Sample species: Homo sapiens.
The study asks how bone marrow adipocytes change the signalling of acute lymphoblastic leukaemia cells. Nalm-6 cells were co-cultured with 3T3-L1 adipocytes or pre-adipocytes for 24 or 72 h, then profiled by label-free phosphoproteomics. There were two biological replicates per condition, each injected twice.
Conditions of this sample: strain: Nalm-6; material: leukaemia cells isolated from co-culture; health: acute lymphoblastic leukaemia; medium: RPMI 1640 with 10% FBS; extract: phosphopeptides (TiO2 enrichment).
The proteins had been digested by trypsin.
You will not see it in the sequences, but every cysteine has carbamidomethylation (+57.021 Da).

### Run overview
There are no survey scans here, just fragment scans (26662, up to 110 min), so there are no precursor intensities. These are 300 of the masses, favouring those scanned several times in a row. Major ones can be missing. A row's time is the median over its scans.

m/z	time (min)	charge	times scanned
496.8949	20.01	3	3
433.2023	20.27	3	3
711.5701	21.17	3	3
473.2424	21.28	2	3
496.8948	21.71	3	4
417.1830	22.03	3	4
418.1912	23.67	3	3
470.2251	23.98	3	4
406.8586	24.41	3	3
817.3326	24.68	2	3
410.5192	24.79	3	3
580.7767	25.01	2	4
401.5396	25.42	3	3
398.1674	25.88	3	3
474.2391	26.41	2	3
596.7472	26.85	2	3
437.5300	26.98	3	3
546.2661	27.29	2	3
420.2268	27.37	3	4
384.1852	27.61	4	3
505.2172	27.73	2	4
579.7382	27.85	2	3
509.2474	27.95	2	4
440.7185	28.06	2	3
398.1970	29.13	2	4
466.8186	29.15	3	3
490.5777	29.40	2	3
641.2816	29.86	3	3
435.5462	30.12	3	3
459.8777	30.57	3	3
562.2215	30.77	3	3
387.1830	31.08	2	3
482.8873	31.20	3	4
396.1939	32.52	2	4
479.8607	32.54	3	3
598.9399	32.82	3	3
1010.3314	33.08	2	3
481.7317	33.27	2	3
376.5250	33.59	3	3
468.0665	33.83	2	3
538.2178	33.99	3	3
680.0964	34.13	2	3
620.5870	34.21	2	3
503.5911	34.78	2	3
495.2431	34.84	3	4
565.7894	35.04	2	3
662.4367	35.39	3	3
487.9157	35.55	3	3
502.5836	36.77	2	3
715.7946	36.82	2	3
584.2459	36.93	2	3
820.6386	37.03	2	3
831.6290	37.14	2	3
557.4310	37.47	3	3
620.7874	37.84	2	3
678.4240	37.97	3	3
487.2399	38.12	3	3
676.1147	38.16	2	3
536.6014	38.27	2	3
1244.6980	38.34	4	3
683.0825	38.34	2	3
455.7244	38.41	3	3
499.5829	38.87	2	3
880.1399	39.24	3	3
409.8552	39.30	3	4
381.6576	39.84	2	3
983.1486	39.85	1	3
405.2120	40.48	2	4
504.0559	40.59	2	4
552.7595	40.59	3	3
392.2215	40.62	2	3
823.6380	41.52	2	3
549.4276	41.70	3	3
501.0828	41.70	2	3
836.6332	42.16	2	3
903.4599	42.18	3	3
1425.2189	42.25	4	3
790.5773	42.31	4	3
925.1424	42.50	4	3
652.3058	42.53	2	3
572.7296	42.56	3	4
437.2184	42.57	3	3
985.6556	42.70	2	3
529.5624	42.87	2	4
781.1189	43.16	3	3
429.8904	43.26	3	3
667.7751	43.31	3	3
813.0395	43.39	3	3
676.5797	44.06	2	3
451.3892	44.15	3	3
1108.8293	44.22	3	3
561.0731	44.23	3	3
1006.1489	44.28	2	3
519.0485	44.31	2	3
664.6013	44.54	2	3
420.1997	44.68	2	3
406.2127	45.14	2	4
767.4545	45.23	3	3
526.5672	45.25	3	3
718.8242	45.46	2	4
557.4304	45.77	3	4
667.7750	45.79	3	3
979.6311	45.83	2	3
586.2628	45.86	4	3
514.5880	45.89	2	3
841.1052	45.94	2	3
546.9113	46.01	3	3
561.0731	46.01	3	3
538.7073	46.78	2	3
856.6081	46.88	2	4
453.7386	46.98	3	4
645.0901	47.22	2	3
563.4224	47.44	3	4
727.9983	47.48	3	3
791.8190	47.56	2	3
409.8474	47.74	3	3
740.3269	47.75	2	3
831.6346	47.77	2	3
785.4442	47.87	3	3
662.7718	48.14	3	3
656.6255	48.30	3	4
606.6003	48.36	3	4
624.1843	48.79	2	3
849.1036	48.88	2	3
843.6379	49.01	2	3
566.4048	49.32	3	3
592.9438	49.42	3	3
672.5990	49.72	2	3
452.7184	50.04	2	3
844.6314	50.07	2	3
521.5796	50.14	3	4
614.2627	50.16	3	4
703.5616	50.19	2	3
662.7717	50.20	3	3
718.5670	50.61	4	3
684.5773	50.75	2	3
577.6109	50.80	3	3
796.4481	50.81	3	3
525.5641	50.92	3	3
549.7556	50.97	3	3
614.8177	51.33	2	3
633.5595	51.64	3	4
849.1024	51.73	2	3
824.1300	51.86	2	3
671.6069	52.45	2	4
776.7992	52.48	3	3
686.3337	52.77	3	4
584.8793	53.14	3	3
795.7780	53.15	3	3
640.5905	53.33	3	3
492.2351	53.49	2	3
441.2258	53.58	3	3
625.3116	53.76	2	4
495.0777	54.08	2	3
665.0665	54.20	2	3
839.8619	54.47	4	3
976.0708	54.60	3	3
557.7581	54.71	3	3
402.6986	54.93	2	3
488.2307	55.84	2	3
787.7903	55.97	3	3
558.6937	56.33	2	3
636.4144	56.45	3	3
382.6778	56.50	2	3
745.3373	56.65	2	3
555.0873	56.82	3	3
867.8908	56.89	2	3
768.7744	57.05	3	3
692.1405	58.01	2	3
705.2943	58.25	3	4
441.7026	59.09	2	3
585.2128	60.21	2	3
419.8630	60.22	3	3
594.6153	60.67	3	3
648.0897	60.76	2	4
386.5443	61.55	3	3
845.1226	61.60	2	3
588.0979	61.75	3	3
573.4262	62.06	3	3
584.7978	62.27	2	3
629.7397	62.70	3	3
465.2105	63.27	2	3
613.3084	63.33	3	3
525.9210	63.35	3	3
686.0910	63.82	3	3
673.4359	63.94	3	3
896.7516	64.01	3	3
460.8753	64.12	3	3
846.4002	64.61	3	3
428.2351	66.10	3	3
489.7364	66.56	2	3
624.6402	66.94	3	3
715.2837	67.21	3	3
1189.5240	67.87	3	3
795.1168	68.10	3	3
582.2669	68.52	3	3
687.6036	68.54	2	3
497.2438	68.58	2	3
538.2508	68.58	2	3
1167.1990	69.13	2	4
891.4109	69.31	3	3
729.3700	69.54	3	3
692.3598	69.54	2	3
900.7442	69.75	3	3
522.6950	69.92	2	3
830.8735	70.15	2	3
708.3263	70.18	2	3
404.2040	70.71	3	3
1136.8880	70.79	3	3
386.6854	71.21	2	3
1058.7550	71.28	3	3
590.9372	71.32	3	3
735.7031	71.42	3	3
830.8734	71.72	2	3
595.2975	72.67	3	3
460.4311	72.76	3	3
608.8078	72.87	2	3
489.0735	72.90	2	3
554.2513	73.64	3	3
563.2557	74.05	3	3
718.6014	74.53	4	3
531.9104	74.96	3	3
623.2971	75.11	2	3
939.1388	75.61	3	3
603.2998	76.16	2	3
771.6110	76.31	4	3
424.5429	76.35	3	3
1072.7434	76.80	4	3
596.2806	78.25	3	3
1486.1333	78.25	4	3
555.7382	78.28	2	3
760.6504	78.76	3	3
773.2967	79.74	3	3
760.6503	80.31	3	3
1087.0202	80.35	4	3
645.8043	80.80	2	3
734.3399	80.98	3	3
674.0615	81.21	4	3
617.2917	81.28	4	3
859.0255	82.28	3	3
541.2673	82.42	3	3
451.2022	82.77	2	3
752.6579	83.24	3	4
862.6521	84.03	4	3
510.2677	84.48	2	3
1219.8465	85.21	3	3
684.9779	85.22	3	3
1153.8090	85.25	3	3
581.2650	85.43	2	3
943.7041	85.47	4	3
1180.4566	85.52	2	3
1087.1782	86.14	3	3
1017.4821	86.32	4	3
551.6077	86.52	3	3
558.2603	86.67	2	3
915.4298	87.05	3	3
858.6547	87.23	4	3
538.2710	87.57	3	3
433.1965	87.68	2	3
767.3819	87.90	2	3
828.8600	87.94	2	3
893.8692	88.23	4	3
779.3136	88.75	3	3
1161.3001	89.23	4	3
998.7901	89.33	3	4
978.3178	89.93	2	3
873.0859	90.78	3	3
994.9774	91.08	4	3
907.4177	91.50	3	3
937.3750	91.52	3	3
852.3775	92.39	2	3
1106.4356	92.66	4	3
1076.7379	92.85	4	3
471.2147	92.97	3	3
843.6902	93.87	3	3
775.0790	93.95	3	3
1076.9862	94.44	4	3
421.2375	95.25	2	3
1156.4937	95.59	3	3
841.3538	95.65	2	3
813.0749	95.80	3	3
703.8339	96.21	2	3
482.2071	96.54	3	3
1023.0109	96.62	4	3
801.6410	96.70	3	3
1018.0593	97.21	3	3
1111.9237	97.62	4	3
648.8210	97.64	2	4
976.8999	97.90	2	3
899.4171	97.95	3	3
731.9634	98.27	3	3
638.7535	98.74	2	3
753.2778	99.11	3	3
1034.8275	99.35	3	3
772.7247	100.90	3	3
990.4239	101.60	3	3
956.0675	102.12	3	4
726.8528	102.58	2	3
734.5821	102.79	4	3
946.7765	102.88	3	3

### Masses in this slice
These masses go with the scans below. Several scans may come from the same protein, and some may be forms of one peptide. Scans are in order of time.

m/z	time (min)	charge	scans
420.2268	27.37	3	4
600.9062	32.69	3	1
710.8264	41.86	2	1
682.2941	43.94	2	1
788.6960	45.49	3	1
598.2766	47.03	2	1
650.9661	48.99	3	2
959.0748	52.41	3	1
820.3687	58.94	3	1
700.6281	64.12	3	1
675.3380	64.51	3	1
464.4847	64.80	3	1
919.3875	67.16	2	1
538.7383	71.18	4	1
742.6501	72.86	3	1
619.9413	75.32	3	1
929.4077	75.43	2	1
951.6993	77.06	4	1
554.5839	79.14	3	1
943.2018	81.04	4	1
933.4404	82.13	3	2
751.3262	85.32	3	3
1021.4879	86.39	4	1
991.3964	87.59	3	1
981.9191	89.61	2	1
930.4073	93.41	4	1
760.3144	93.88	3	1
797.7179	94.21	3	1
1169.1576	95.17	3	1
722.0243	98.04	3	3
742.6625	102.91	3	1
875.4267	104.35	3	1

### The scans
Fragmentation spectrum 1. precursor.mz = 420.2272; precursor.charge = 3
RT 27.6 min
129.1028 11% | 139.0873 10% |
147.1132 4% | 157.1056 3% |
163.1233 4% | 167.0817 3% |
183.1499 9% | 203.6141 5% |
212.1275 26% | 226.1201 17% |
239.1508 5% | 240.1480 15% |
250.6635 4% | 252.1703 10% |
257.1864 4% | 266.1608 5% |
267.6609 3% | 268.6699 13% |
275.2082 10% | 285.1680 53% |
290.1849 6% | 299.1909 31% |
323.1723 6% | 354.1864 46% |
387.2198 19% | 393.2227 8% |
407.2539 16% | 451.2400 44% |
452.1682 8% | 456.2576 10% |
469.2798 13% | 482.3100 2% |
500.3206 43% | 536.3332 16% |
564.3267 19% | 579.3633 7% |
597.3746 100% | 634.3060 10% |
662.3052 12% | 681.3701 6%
Suggested sequence: RQS(ph)PLPPQKK - 99%
Marked peaks:
129.1028	y1-H2O
147.1132	y1
226.1201	int(PQ)
250.6635	y4 2+
275.2082	y2
285.1680	b2
299.1909	y5 2+
323.1723	int(PPQ)
354.1864	b3-H3PO4
451.2400	b4-H3PO4
452.1682	b3
482.3100	y4-H2O
500.3206	y4
564.3267	b5-H3PO4
597.3746	y5
634.3060	a5
662.3052	b5

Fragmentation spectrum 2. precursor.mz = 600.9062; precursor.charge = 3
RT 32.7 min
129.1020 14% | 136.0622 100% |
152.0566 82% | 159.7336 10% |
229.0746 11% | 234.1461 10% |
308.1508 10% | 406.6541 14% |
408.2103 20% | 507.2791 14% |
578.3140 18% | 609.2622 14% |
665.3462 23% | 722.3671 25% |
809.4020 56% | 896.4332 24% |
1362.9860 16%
Suggested sequence: TS(ph)RDTS(ph)PSSGSAVSSSK - 35%; or TSRDT(ph)S(ph)PSSGSAVSSSK - 25%; or T(ph)SRDTS(ph)PSSGSAVSSSK - 20%; or TS(ph)RDT(ph)SPSSGSAVSSSK - 5%
The doubt is over which residue is modified.
Marked peaks for the leading candidate:
129.1020	y1-H2O
234.1461	y2
408.2103	y4
507.2791	y5
578.3140	y6
665.3462	y7
722.3671	y8
809.4020	y9
896.4332	y10

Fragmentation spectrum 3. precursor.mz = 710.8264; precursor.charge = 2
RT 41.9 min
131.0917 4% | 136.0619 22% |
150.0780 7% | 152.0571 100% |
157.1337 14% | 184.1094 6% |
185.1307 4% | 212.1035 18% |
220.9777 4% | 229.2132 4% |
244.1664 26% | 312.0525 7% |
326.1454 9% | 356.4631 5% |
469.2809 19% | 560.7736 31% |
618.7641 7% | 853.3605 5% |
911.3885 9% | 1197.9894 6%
Suggested sequence: ALPNNTSSS(ph)PQPK - 50%; or ALPNNTS(ph)SSPQPK - 15%; or ALPNNTSS(ph)SPQPK - 15%; or ALPNNT(ph)SSSPQPK - 10%
The doubt is over which residue is modified.
Marked peaks for the leading candidate:
157.1337	a2
185.1307	b2
244.1664	y2
326.1454	int(PNN)
469.2809	y4
618.7641	y11 2+
911.3885	y8

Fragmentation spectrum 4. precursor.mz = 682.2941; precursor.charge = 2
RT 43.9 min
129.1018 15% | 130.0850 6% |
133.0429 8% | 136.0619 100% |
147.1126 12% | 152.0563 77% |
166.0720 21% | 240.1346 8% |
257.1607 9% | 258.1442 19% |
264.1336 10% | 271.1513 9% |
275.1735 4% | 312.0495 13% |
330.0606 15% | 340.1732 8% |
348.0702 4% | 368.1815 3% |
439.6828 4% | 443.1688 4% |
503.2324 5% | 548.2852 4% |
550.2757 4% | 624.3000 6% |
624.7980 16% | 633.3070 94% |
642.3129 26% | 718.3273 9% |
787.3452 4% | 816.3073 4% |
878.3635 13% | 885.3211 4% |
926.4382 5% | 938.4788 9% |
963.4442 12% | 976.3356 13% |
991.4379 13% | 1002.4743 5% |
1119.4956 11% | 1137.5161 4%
Suggested sequence: RNS(ph)YTNCLQK - 99%
Marked peaks:
129.1018	y1-H2O
130.0850	y1-NH3
133.0429	immonium C(cam)
147.1126	y1
257.1607	y2-H2O
258.1442	y2-NH3
271.1513	b2
275.1735	y2
340.1732	b3-H3PO4
439.6828	b7-H3PO4 2+
503.2324	b4-H3PO4
548.2852	y4
633.3070	precursor-H3PO4 2+
718.3273	b6-H3PO4
816.3073	b6
878.3635	b7-H3PO4
926.4382	y7
976.3356	b7
991.4379	b8-H3PO4
1119.4956	b9-H3PO4

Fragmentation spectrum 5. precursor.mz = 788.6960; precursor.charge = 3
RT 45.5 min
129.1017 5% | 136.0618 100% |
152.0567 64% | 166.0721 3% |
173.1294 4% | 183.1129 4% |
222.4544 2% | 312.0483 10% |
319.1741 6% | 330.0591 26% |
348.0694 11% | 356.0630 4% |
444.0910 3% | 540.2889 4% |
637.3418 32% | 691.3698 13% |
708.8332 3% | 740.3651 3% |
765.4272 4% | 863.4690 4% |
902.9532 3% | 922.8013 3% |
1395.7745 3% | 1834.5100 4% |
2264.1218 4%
Suggested sequence: VT(ph)ENGGSPQGIKS(ph)PSKPPGPNR - 20%; or VTENGGS(ph)PQGIKS(ph)PSKPPGPNR - 15%; or VTENGGSPQGIKS(ph)PS(ph)KPPGPNR - 5%; or VT(ph)ENGGS(ph)PQGIKSPSKPPGPNR - 5%
The doubt is over which residue is modified.
Marked peaks for the leading candidate:
183.1129	b2-H3PO4
319.1741	y6 2+
540.2889	y5
637.3418	y6
765.4272	y7

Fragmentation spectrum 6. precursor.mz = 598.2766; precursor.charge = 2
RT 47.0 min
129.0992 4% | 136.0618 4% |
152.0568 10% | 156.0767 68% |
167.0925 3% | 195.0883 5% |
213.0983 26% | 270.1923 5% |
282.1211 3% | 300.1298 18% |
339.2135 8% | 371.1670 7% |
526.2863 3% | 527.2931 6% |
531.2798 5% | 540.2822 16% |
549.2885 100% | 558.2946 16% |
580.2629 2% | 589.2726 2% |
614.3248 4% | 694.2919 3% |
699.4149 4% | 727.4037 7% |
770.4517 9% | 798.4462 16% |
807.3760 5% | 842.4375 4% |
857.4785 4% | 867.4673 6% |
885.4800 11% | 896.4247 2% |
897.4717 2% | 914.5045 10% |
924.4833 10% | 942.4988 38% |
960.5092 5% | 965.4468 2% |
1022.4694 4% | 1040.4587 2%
Suggested sequence: RLS(ph)STSLASGH - 60%; or RLSS(ph)TSLASGH - 20%; or RLSST(ph)SLASGH - 10%
The doubt is over which residue is modified.
Marked peaks for the leading candidate:
156.0767	y1
195.0883	y2-H2O
213.0983	y2
270.1923	b2
282.1211	y3-H2O
300.1298	y3
339.2135	b3-H3PO4
371.1670	y4
527.2931	b5-H3PO4
549.2885	precursor-H3PO4 2+
589.2726	precursor-H2O 2+
614.3248	b6-H3PO4
694.2919	b6-H2O
727.4037	b7-H3PO4
798.4462	b8-H3PO4
807.3760	b7-H2O
885.4800	b9-H3PO4
896.4247	b8
942.4988	b10-H3PO4
965.4468	b9-H2O
1022.4694	b10-H2O

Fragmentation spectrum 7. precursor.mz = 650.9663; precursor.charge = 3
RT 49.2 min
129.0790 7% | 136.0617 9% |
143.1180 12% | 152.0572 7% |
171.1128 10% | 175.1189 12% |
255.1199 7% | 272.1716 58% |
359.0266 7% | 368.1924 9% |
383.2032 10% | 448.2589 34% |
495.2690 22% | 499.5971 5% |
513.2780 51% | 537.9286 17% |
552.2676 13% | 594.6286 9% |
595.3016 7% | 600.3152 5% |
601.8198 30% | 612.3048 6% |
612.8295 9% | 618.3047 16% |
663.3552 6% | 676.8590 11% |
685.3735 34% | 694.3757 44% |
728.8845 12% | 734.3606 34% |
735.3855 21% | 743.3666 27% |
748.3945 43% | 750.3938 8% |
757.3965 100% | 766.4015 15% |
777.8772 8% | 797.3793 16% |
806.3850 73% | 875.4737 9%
Suggested sequence: AGLGS(ph)PERPPKT(ph)SPGSPR - 45%; or AGLGS(ph)PERPPKTS(ph)PGSPR - 40%
The doubt is over which residue is modified.
Marked peaks for the leading candidate:
143.1180	int(GL-CO)
171.1128	int(GL)
175.1189	y1
272.1716	y2
368.1924	b5-H3PO4
383.2032	int(PER)
495.2690	y5-H2O
513.2780	y5
552.2676	y10 2+
600.3152	y6
618.3047	precursor-H3PO4 3+
694.3757	y13-H3PO4 2+
734.3606	y13-H2O 2+
743.3666	y13 2+
750.3938	b8-H3PO4
777.8772	y14-H3PO4 2+
806.3850	y15-H3PO4 2+

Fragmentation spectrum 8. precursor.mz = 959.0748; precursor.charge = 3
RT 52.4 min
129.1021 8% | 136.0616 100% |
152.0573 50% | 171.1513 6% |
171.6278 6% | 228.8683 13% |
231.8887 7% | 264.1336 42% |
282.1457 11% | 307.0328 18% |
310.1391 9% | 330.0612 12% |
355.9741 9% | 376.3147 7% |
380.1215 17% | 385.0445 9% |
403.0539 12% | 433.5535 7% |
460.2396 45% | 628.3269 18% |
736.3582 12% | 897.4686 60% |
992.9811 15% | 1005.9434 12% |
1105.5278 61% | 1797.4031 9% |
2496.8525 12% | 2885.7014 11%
Suggested sequence: TS(ph)PTTPEASATNS(ph)PCTSKPATPAPSEK - 20%; or TSPTT(ph)PEASATNS(ph)PCTSKPATPAPSEK - 10%; or TS(ph)PTTPEASATNSPCTS(ph)KPATPAPSEK - 5%
The doubt is over which residue is modified.
Marked peaks for the leading candidate:
129.1021	y1-H2O
460.2396	y4
628.3269	y6
897.4686	y9
1005.9434	y19 2+
1105.5278	y22-H3PO4 2+

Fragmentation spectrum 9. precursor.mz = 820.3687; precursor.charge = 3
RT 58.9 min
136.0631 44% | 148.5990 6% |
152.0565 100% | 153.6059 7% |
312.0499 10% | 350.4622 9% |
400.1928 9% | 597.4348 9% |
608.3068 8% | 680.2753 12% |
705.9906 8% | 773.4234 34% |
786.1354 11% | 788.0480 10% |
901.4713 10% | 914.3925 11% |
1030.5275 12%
Suggested sequence: RDS(ph)LGAYASQDANEQGQDLGKR - 80%
Marked peaks:
608.3068	y11 2+
680.2753	b6
773.4234	y7
1030.5275	y9

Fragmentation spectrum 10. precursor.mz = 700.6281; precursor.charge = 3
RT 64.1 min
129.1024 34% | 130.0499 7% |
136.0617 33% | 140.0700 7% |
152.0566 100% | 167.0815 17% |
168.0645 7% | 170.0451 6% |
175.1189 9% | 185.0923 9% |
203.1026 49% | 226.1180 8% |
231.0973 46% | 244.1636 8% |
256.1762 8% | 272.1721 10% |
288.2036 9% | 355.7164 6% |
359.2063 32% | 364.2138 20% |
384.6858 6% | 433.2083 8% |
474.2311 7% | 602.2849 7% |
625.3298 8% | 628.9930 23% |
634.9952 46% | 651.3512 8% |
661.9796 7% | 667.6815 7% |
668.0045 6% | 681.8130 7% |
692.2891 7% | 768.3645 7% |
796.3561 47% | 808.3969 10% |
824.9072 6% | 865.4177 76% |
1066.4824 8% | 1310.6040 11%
Suggested sequence: TEMDKSPFNSPS(ph)PQDSPR - 99%
Marked peaks:
175.1189	y1
203.1026	a2
231.0973	b2
272.1721	y2
359.2063	y3
384.6858	y7-H3PO4 2+
433.2083	y8-H3PO4 2+
474.2311	y4
602.2849	y5
692.2891	b6
768.3645	y7-H3PO4
865.4177	y8-H3PO4
1066.4824	y10-H3PO4
1310.6040	y12-H3PO4

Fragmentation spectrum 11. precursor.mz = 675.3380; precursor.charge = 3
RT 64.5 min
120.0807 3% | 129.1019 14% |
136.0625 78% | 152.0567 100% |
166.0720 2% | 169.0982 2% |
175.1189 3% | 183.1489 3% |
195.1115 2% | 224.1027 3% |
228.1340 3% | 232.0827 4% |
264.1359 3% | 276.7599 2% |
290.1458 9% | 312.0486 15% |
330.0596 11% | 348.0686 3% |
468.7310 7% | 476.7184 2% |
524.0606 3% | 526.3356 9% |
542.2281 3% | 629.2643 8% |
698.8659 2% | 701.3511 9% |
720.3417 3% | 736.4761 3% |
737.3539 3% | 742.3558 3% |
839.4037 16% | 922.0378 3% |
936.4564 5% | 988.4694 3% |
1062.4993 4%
Suggested sequence: unassigned

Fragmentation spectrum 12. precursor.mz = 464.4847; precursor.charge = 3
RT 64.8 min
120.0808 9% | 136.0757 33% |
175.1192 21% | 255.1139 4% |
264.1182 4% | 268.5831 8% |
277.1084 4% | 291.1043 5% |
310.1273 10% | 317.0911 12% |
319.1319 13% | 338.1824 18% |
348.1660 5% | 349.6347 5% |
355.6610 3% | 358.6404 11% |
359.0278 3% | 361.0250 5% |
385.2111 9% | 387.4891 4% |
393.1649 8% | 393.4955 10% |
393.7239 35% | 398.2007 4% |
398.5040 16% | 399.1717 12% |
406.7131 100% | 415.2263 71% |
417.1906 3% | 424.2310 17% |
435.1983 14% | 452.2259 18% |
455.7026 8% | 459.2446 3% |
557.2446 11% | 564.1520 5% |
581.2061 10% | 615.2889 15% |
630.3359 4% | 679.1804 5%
Suggested sequence: (ac)-MSYYGS(ph)Y(ph)YR - 35%; or (ac)-MSYY(ph)GSY(ph)YR - 25%; or (ac)-MS(ph)YYGSY(ph)YR - 10%; or (ac)-MSY(ph)YGSY(ph)YR - 5%
The doubt is over which residue is modified.
Marked peaks for the leading candidate:
136.0757	immonium Y
175.1192	y1
291.1043	y3 2+
338.1824	y2
581.2061	y3

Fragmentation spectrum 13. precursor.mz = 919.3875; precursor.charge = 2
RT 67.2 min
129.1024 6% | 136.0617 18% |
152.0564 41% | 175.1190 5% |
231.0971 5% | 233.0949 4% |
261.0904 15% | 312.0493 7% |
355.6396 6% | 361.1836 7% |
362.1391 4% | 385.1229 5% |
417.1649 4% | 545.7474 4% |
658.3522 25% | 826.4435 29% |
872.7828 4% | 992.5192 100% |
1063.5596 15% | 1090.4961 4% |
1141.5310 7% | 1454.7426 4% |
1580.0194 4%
Suggested sequence: METEADAPS(ph)PAPSLGER - 99%
Marked peaks:
175.1190	y1
231.0971	int(ET)
233.0949	a2
261.0904	b2
361.1836	y3
362.1391	b3
417.1649	int(TEAD)
545.7474	y10 2+
658.3522	y6
826.4435	y8
992.5192	y10-H3PO4
1063.5596	y11-H3PO4
1090.4961	y10

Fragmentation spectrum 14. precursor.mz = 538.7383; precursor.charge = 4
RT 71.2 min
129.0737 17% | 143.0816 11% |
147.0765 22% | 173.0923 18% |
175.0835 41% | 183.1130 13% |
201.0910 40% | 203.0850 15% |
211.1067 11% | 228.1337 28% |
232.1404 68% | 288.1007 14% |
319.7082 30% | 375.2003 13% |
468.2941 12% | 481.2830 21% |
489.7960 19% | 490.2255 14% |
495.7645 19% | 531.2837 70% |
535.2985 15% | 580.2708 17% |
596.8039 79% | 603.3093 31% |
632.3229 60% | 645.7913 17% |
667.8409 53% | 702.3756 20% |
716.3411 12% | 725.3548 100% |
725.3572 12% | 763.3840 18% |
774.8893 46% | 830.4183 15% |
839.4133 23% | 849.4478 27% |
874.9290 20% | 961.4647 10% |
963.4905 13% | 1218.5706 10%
Suggested sequence: SSMAEVDAAMAARPHS(ph)IDGR - 99%
Marked peaks:
143.0816	int(AA)
147.0765	a2
203.0850	int(MA)
232.1404	y2
288.1007	b3-H2O
495.7645	y9-H3PO4 2+
531.2837	y10-H3PO4 2+
580.2708	y10 2+
596.8039	y11-H3PO4 2+
632.3229	y12-H3PO4 2+
645.7913	y11 2+
667.8409	y13-H3PO4 2+
725.3548	y14-H3PO4 2+
763.3840	y7-H3PO4
774.8893	y15-H3PO4 2+
839.4133	y16-H3PO4 2+
874.9290	y17-H3PO4 2+

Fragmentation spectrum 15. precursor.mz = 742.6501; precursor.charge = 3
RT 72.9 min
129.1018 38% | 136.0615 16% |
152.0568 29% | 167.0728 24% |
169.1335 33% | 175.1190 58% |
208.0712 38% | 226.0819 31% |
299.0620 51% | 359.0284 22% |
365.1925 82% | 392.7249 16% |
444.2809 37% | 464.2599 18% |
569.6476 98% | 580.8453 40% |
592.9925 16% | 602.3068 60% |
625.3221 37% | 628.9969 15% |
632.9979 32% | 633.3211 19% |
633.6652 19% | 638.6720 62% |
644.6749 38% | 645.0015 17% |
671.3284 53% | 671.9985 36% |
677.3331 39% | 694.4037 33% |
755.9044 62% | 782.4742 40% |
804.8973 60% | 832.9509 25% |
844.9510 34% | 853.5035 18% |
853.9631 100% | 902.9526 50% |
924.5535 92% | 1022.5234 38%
Suggested sequence: unidentified

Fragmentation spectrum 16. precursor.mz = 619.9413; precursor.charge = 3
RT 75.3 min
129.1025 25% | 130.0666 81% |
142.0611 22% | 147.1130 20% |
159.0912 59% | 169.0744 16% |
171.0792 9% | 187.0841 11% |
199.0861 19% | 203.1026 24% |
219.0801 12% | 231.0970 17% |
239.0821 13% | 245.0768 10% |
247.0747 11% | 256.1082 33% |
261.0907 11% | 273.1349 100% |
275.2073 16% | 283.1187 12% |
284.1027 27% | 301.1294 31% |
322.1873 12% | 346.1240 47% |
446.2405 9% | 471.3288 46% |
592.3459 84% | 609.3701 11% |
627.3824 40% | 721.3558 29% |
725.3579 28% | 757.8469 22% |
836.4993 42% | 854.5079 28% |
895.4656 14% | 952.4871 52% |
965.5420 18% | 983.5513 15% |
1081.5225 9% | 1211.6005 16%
Suggested sequence: NWTEDMEGGISS(ph)PVKK - 90%; or NWTEDMEGGIS(ph)SPVKK - 10%
The doubt is over which residue is modified.
Marked peaks for the leading candidate:
129.1025	y1-H2O
147.1130	y1
159.0912	immonium W
203.1026	int(TE-CO)
219.0801	int(DM-CO)
231.0970	int(TE)
245.0768	int(ED)
247.0747	int(DM)
261.0907	int(ME)
273.1349	a2
275.2073	y2
283.1187	b2-H2O
284.1027	b2-NH3
301.1294	b2
346.1240	int(TED)
471.3288	y4
627.3824	y6-H3PO4
725.3579	y6
854.5079	y9-H3PO4
895.4656	y8
952.4871	y9
983.5513	y10-H3PO4
1081.5225	y10

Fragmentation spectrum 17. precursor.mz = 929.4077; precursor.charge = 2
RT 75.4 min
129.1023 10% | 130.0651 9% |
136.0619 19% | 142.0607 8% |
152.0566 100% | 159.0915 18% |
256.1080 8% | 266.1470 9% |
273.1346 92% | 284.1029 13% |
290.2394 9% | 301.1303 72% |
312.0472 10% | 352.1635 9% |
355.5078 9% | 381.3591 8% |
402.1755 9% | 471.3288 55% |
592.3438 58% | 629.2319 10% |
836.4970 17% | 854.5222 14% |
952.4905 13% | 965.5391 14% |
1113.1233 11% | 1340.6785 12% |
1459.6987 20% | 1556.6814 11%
Same neutral mass as scan 16, in a different charge state and at about the same time. The peaks in common include scan 16's b2, y4 and y9.
Suggested sequence: NWTEDMEGGISS(ph)PVKK - 85%; or NWTEDMEGGIS(ph)SPVKK - 5%
The doubt is over which residue is modified.
Marked peaks for the leading candidate:
129.1023	y1-H2O
159.0915	immonium W
273.1346	a2
284.1029	b2-NH3
301.1303	b2
402.1755	b3
471.3288	y4
629.2319	b5-NH3
854.5222	y9-H3PO4
952.4905	y9
1459.6987	y14-H3PO4

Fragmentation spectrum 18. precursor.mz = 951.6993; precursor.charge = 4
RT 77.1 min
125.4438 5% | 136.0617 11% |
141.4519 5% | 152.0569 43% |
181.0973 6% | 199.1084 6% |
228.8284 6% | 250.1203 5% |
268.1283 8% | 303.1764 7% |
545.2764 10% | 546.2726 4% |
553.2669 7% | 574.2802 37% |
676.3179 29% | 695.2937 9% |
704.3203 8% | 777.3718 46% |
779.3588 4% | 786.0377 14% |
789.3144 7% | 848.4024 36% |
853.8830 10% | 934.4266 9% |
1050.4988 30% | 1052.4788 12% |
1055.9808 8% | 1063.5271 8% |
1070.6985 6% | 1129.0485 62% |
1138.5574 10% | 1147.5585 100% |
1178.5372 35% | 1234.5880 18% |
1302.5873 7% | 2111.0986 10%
Suggested sequence: QHSNPGHAGPFPVVS(ph)VHNTTINPTSPTTATMANANR - 20%; or QHS(ph)NPGHAGPFPVVSVHNTTINPTSPTTATMANANR - 15%; or QHSNPGHAGPFPVVSVHNTT(ph)INPTSPTTATMANANR - 10%; or QHSNPGHAGPFPVVSVHNT(ph)TINPTSPTTATMANANR - 10%
The doubt is over which residue is modified.
Marked peaks for the leading candidate:
181.0973	int(PT-H2O)
199.1084	int(PT)
545.2764	y5
574.2802	y11 2+
676.3179	y6
777.3718	y7
848.4024	y8
1050.4988	y10
1147.5585	y11
1234.5880	y12

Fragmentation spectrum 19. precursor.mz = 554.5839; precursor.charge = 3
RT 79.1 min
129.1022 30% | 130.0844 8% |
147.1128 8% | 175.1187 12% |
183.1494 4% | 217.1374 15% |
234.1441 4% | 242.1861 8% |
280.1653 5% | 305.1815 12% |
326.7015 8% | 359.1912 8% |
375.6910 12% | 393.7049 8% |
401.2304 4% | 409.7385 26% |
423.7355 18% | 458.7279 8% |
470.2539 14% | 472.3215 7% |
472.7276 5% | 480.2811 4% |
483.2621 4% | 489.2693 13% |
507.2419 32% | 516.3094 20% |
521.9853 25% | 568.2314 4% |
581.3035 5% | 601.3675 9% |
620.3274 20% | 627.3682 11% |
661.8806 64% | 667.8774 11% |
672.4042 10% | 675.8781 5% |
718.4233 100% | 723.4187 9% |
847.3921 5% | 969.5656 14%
Suggested sequence: MLRS(ph)PIS(ph)PLSDASK - 99%
Marked peaks:
129.1022	y1-H2O
130.0844	y1-NH3
147.1128	y1
217.1374	a2
234.1441	y2
305.1815	y3
359.1912	y7 2+
393.7049	y8-H3PO4 2+
401.2304	b3
470.2539	b4-H3PO4
472.7276	b8-H3PO4 2+
507.2419	y5
568.2314	b4
620.3274	y6
847.3921	b7-H3PO4

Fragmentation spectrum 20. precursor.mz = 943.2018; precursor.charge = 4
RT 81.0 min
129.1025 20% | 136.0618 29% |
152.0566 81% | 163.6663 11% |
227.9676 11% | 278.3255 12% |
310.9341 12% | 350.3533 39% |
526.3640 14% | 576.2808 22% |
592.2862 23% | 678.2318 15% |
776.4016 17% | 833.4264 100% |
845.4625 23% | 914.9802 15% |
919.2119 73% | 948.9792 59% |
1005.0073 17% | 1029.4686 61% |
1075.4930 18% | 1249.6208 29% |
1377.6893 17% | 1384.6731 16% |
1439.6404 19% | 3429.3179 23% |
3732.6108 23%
Suggested sequence: S(ph)LQHQEQLEDSKELQPVVSHQETSVGALGSLCR - 50%; or SLQHQEQLEDS(ph)KELQPVVSHQETSVGALGSLCR - 10%
The doubt is over which residue is modified.
Marked peaks for the leading candidate:
576.2808	b5-H3PO4
592.2862	y5
776.4016	y7
833.4264	y8
948.9792	y18 2+
1249.6208	y12
1377.6893	y13

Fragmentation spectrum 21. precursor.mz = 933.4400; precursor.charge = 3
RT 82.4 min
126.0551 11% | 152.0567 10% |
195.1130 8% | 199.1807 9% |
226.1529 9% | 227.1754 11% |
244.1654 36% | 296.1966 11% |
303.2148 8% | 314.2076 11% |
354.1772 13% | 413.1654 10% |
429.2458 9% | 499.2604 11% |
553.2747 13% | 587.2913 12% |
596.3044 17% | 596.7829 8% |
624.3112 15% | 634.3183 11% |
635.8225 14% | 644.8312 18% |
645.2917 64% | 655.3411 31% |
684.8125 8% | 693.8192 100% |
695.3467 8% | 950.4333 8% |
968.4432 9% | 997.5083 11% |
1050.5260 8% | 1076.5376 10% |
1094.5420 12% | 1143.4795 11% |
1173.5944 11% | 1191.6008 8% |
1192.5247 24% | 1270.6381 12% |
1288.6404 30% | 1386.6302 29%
Suggested sequence: LLSMPGAQGAAAAGSEPPPATTS(ph)PEGQPK - 65%; or LLSMPGAQGAAAAGSEPPPATT(ph)SPEGQPK - 15%; or LLSMPGAQGAAAAGSEPPPAT(ph)TSPEGQPK - 10%
The doubt is over which residue is modified.
Marked peaks for the leading candidate:
195.1130	int(PP)
199.1807	a2
226.1529	y2-H2O
227.1754	b2
244.1654	y2
296.1966	b3-H2O
314.2076	b3
354.1772	int(PGAQ)
429.2458	y4
596.3044	y12-H3PO4 2+
644.8312	y13-H3PO4 2+
645.2917	y12 2+
655.3411	y6
684.8125	y13-H2O 2+
693.8192	y13 2+
997.5083	b11
1094.5420	y11-H3PO4
1191.6008	y12-H3PO4
1192.5247	y11
1386.6302	y13

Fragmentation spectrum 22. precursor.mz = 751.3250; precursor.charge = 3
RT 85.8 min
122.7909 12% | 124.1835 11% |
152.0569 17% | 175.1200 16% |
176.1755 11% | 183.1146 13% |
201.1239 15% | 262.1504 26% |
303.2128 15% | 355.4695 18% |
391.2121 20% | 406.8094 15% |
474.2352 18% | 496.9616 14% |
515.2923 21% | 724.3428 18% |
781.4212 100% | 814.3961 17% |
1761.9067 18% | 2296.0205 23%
Suggested sequence: S(ph)PT(ph)PPSSAGLGSNSAPPIPDSR - 10%; or S(ph)PTPPSSAGLGSNS(ph)APPIPDSR - 5%; or S(ph)PTPPSSAGLGS(ph)NSAPPIPDSR - 5%; or S(ph)PTPPSS(ph)AGLGSNSAPPIPDSR - 5%
The doubt is over which residue is modified.
Marked peaks for the leading candidate:
175.1200	y1
262.1504	y2
391.2121	y7 2+
474.2352	y4
781.4212	y7

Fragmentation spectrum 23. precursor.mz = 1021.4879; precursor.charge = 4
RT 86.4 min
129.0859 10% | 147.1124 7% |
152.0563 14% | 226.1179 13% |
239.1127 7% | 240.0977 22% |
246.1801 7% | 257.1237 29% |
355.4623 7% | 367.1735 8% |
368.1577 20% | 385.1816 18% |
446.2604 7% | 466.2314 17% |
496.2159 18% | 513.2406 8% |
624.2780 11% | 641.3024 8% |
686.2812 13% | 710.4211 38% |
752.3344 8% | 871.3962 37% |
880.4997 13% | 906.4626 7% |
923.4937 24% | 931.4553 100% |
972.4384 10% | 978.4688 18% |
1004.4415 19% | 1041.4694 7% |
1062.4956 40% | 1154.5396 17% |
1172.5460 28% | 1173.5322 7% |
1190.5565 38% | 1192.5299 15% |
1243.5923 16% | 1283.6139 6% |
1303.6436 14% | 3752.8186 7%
Suggested sequence: TQHEEFVTSLAQQQQQQQQQQQQLQMPQMEAEVK - 90%
Marked peaks:
147.1124	y1
226.1179	int(PQ)
240.0977	b4-NH3 2+
246.1801	y2
257.1237	int(QQ)
367.1735	b3
385.1816	int(QQQ)
446.2604	y4
466.2314	y8 2+
496.2159	b4
513.2406	int(QQQQ)
686.2812	int(PQMEAE)
871.3962	b7
931.4553	y8
972.4384	b8
1041.4694	b9-H2O
1062.4956	y9
1154.5396	b10-H2O
1172.5460	b10
1173.5322	y10-NH3
1190.5565	y10
1243.5923	b11
1283.6139	y21-H2O 2+
1303.6436	y11

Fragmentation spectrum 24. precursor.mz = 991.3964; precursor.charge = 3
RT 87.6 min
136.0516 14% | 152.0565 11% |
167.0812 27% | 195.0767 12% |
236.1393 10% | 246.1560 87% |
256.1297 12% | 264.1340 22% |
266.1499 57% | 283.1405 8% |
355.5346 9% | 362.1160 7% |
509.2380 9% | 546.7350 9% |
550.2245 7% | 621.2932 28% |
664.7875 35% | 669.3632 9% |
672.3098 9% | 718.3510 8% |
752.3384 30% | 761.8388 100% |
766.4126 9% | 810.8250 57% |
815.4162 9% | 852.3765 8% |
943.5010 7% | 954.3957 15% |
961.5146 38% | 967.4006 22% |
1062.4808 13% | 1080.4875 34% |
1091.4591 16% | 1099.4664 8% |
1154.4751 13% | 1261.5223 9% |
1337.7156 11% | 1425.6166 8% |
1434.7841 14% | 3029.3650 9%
Suggested sequence: SVS(ph)PVQDLDDDTPPS(ph)PAHSDMPYDAR - 55%; or S(ph)VSPVQDLDDDTPPS(ph)PAHSDMPYDAR - 35%
The doubt is over which residue is modified.
Marked peaks for the leading candidate:
246.1560	y2
256.1297	b3-H3PO4
550.2245	b5
621.2932	y5
664.7875	y12-H3PO4 2+
752.3384	y6
761.8388	y14-H3PO4 2+
810.8250	y14 2+
954.3957	y8
1091.4591	y9
1261.5223	y22 2+
1425.6166	y13-H3PO4

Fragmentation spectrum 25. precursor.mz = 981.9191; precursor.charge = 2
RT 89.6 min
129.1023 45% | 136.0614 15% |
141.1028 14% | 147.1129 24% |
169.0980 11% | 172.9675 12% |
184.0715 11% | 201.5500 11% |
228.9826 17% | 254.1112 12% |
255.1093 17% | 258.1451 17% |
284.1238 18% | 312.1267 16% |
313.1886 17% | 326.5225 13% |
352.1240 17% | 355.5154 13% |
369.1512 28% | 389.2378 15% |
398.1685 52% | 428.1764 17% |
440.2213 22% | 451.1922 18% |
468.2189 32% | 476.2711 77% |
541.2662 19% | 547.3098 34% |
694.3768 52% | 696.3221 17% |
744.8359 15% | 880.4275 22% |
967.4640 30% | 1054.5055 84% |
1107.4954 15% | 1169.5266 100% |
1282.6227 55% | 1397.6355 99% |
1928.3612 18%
Suggested sequence: ANS(ph)GGVDLDSSGEFASIEK - 99%
Marked peaks:
129.1023	y1-H2O
147.1129	y1
255.1093	b3-H3PO4
258.1451	y2-H2O
312.1267	b4-H3PO4
369.1512	b5-H3PO4
389.2378	y3
468.2189	b6-H3PO4
476.2711	y4
547.3098	y5
694.3768	y6
696.3221	b8-H3PO4
880.4275	y8
967.4640	y9
1054.5055	y10
1169.5266	y11
1282.6227	y12
1397.6355	y13

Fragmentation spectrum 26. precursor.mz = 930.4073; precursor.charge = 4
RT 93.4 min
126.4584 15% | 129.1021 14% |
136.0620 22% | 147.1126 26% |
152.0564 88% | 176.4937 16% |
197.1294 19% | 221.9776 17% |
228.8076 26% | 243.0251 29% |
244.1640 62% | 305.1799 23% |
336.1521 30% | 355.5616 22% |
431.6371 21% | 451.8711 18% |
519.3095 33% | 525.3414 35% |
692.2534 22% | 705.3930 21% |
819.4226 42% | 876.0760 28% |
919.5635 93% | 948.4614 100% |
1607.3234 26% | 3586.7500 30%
Suggested sequence: SDSS(ph)EGFLQLPHQDSQDSSSVGSNSLEDGQTLGTK selected as M+1 - 15%; or SDS(ph)SEGFLQLPHQDSQDSSSVGSNSLEDGQTLGTK selected as M+1 - 10%; or S(ph)DSSEGFLQLPHQDSQDSSSVGSNSLEDGQTLGTK selected as M+1 - 10%
The doubt is over which residue is modified.
Marked peaks for the leading candidate:
129.1021	y1-H2O
147.1126	y1
305.1799	y3
519.3095	y5
692.2534	b7-H3PO4
819.4226	y8
948.4614	y9

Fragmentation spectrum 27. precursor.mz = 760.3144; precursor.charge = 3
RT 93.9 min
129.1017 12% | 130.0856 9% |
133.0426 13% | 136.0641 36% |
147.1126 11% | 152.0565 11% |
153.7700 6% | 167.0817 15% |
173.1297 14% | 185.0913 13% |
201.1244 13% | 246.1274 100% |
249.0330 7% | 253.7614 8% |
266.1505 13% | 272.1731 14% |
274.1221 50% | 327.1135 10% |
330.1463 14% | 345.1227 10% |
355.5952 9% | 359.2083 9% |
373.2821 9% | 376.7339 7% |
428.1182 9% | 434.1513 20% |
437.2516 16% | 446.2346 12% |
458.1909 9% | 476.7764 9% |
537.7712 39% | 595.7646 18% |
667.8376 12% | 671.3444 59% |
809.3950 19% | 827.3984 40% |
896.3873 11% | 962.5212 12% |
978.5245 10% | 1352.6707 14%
Suggested sequence: CICPSLPYS(ph)PVSS(ph)PQSSPR - 75%; or CICPSLPYS(ph)PVS(ph)SPQSSPR - 10%
The doubt is over which residue is modified.
Marked peaks for the leading candidate:
133.0426	a1
167.0817	int(PS-H2O)
173.1297	int(SL-CO)
185.0913	int(PS)
201.1244	int(SL)
246.1274	a2
272.1731	y2
274.1221	b2
327.1135	int(CPS-H2O)
345.1227	int(CPS)
359.2083	y3
428.1182	int(PYS(ph))
434.1513	b3
446.2346	y4
595.7646	y11-H3PO4 2+
671.3444	y6
827.3984	y8-H3PO4

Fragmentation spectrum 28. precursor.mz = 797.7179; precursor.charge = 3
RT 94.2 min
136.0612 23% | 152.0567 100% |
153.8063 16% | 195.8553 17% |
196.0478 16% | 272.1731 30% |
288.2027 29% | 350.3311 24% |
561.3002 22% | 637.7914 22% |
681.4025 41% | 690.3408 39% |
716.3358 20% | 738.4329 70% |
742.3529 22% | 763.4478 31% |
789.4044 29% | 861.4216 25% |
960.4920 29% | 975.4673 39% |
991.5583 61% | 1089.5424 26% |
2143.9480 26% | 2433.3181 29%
Suggested sequence: DRLPS(ph)IVVEPTEGEVESGELR - 90%
Marked peaks:
288.2027	y2
561.3002	y5
690.3408	y6
716.3358	y13 2+
763.4478	b7-H3PO4
789.4044	y7
861.4216	b7
960.4920	b8
975.4673	y9
991.5583	b9-H3PO4
1089.5424	b9

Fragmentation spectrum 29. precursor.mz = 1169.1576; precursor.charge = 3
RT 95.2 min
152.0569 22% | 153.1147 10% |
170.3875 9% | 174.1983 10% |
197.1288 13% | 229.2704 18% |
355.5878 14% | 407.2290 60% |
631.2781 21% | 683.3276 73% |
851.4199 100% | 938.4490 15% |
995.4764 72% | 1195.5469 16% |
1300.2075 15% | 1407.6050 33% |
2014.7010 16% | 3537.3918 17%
Suggested sequence: (pyro)-QVLT(ph)APGSAGQPRSEDEDS(ph)LEEAGSPAPGPCPR - 10%; or (pyro)-QVLT(ph)APGSAGQPRS(ph)EDEDSLEEAGSPAPGPCPR - 10%; or (pyro)-QVLT(ph)APGS(ph)AGQPRSEDEDSLEEAGSPAPGPCPR - 10%; or (pyro)-QVLTAPGS(ph)AGQPRSEDEDS(ph)LEEAGSPAPGPCPR - 10%
The doubt is over which residue is modified.
Marked peaks for the leading candidate:
407.2290	b4-H3PO4
683.3276	y6
851.4199	y8
938.4490	y9
995.4764	y10
1195.5469	y12

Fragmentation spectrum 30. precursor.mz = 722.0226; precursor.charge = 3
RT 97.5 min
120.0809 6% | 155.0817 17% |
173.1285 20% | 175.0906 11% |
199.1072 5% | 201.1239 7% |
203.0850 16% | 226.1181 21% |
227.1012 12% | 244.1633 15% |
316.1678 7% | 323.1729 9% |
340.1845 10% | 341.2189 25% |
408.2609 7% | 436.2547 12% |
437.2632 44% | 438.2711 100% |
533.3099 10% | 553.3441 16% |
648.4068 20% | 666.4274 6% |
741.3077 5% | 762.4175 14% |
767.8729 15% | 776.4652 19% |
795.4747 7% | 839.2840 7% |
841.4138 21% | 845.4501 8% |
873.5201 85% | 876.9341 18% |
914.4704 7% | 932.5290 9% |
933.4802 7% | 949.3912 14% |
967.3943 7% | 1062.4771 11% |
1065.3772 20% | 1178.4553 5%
Suggested sequence: ATGDTS(ph)PEPELLPGAPLPPPK - 65%; or AT(ph)GDTSPEPELLPGAPLPPPK - 10%; or ATGDT(ph)SPEPELLPGAPLPPPK - 10%
The doubt is over which residue is modified.
Marked peaks for the leading candidate:
155.0817	b2-H2O
199.1072	int(PE-CO)
226.1181	int(PGA)
227.1012	int(PE)
244.1633	y2
323.1729	int(PGAP)
340.1845	int(PEL)
341.2189	y3
436.2547	int(PGAPL)
437.2632	y9 2+
438.2711	y4
533.3099	int(PGAPLP)
648.4068	y6
741.3077	b8-H3PO4
776.4652	y8
839.2840	b8
873.5201	y9
967.3943	b10-H3PO4
1065.3772	b10
1178.4553	b11

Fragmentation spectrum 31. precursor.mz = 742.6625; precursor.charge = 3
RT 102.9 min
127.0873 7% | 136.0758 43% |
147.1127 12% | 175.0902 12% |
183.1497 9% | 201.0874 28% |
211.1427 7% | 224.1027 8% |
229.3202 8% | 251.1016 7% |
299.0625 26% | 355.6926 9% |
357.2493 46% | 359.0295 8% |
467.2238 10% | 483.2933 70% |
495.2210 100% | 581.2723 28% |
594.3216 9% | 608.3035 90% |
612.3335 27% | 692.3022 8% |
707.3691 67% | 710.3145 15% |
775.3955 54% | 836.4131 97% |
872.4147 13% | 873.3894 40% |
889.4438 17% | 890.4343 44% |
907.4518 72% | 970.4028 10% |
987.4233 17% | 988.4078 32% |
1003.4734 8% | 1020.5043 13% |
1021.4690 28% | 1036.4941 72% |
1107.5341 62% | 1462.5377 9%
Suggested sequence: no reliable match

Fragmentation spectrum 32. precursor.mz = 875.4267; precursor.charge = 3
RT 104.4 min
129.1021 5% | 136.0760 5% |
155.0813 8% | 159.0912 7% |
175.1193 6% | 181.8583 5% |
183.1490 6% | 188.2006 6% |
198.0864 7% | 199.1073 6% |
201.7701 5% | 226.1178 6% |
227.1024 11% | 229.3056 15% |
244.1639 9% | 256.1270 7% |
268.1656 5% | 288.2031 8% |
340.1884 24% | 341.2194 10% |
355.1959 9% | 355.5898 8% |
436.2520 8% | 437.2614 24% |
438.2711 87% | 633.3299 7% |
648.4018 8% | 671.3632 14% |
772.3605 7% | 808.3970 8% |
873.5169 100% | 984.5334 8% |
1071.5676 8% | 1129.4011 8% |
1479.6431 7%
Suggested sequence: GIPLAT(ph)GDTS(ph)PEPELLPGAPLPPPK - 45%; or GIPLATGDT(ph)S(ph)PEPELLPGAPLPPPK - 35%; or GIPLAT(ph)GDT(ph)SPEPELLPGAPLPPPK - 5%
The doubt is over which residue is modified.
Marked peaks for the leading candidate:
129.1021	y1-H2O
155.0813	int(PG)
199.1073	int(PE-CO)
226.1178	int(PGA)
227.1024	int(PE)
244.1639	y2
268.1656	b3
340.1884	int(PEL)
341.2194	y3
436.2520	int(PGAPL)
437.2614	y9 2+
438.2711	y4
648.4018	y6
873.5169	y9

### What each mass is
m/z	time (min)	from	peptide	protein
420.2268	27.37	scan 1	RQS(ph)PLPPQKK	SET
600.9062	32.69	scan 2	TS(ph)RDTS(ph)PSSGSAVSSSK (site uncertain)	PPHLN1
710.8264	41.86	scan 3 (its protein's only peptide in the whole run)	ALPNNTSSS(ph)PQPK (site uncertain)	TP53 (rests on one peptide)
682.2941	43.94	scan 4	RNS(ph)YTNCLQK	RREB1
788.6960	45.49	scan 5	VT(ph)ENGGSPQGIKS(ph)PSKPPGPNR (only a guess)	RREB1, if the peptide is right
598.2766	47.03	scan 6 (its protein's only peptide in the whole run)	RLS(ph)STSLASGH (site uncertain)	PRKD2 (rests on one peptide)
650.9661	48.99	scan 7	AGLGS(ph)PERPPKT(ph)SPGSPR (site uncertain)	CCDC86
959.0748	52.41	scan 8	TS(ph)PTTPEASATNS(ph)PCTSKPATPAPSEK (only a guess)	CHD3, if the peptide is right
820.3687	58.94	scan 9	RDS(ph)LGAYASQDANEQGQDLGKR (uncertain)	TNKS1BP1, if the peptide is right
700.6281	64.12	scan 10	TEMDKSPFNSPS(ph)PQDSPR	NFIC
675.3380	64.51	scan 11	unknown	-
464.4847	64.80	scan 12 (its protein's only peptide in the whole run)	(ac)-MSYYGS(ph)Y(ph)YR (only a guess)	KRTAP19-4 (or a close relative), a contaminant, if the peptide is right (rests on one peptide)
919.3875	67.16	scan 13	METEADAPS(ph)PAPSLGER	CHD3
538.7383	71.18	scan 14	SSMAEVDAAMAARPHS(ph)IDGR	HNRNPA2B1
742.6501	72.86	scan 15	unknown	-
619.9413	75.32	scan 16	NWTEDMEGGISS(ph)PVKK (site uncertain)	NFIC
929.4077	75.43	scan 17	NWTEDMEGGISS(ph)PVKK (site uncertain)	NFIC
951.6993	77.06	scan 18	QHSNPGHAGPFPVVS(ph)VHNTTINPTSPTTATMANANR (only a guess)	TRIM33, if the peptide is right
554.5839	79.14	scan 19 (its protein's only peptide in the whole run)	MLRS(ph)PIS(ph)PLSDASK	AFF3 (rests on one peptide)
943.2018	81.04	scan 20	S(ph)LQHQEQLEDSKELQPVVSHQETSVGALGSLCR (only a guess)	PIMREG, if the peptide is right
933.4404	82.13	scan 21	LLSMPGAQGAAAAGSEPPPATTS(ph)PEGQPK (site uncertain)	EHMT2
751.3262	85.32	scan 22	S(ph)PT(ph)PPSSAGLGSNSAPPIPDSR (only a guess)	CHERP, if the peptide is right
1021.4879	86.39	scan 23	TQHEEFVTSLAQQQQQQQQQQQQLQMPQMEAEVK	CHERP
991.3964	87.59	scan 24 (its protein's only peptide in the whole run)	SVS(ph)PVQDLDDDTPPS(ph)PAHSDMPYDAR (site uncertain)	FOXN3 (rests on one peptide)
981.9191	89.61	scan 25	ANS(ph)GGVDLDSSGEFASIEK	RREB1
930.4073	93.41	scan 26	SDSS(ph)EGFLQLPHQDSQDSSSVGSNSLEDGQTLGTK selected as M+1 (only a guess)	CCDC88A, if the peptide is right
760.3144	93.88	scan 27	CICPSLPYS(ph)PVSS(ph)PQSSPR (site uncertain)	CAMKK2
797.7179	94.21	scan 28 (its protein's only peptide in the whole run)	DRLPS(ph)IVVEPTEGEVESGELR	LBH (rests on one peptide)
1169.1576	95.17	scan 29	(pyro)-QVLT(ph)APGSAGQPRSEDEDS(ph)LEEAGSPAPGPCPR (only a guess)	KLHDC4, if the peptide is right
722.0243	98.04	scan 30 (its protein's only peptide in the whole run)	ATGDTS(ph)PEPELLPGAPLPPPK (site uncertain)	EIF3G (rests on one peptide)
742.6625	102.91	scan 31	unknown	-
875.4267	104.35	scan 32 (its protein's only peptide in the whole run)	GIPLAT(ph)GDTS(ph)PEPELLPGAPLPPPK (site uncertain)	EIF3G (rests on one peptide)

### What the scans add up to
- Scans 4 and 25: 2 peptides of Ras-responsive element-binding protein 1 (RREB1, Q92766). These scans cover residues 1165-1183 and 1236-1245 of its 1687 residues. Scan 5 may belong here too.
- Scans 10, 16 and 17: 2 peptides of Nuclear factor 1 C-type (NFIC, P08651). These scans cover residues 312-345 of its 508 residues.
- Scans 30 and 32: 2 peptides of Eukaryotic translation initiation factor 3 subunit G (EIF3G, O75821). These scans cover residues 33-57 of its 320 residues.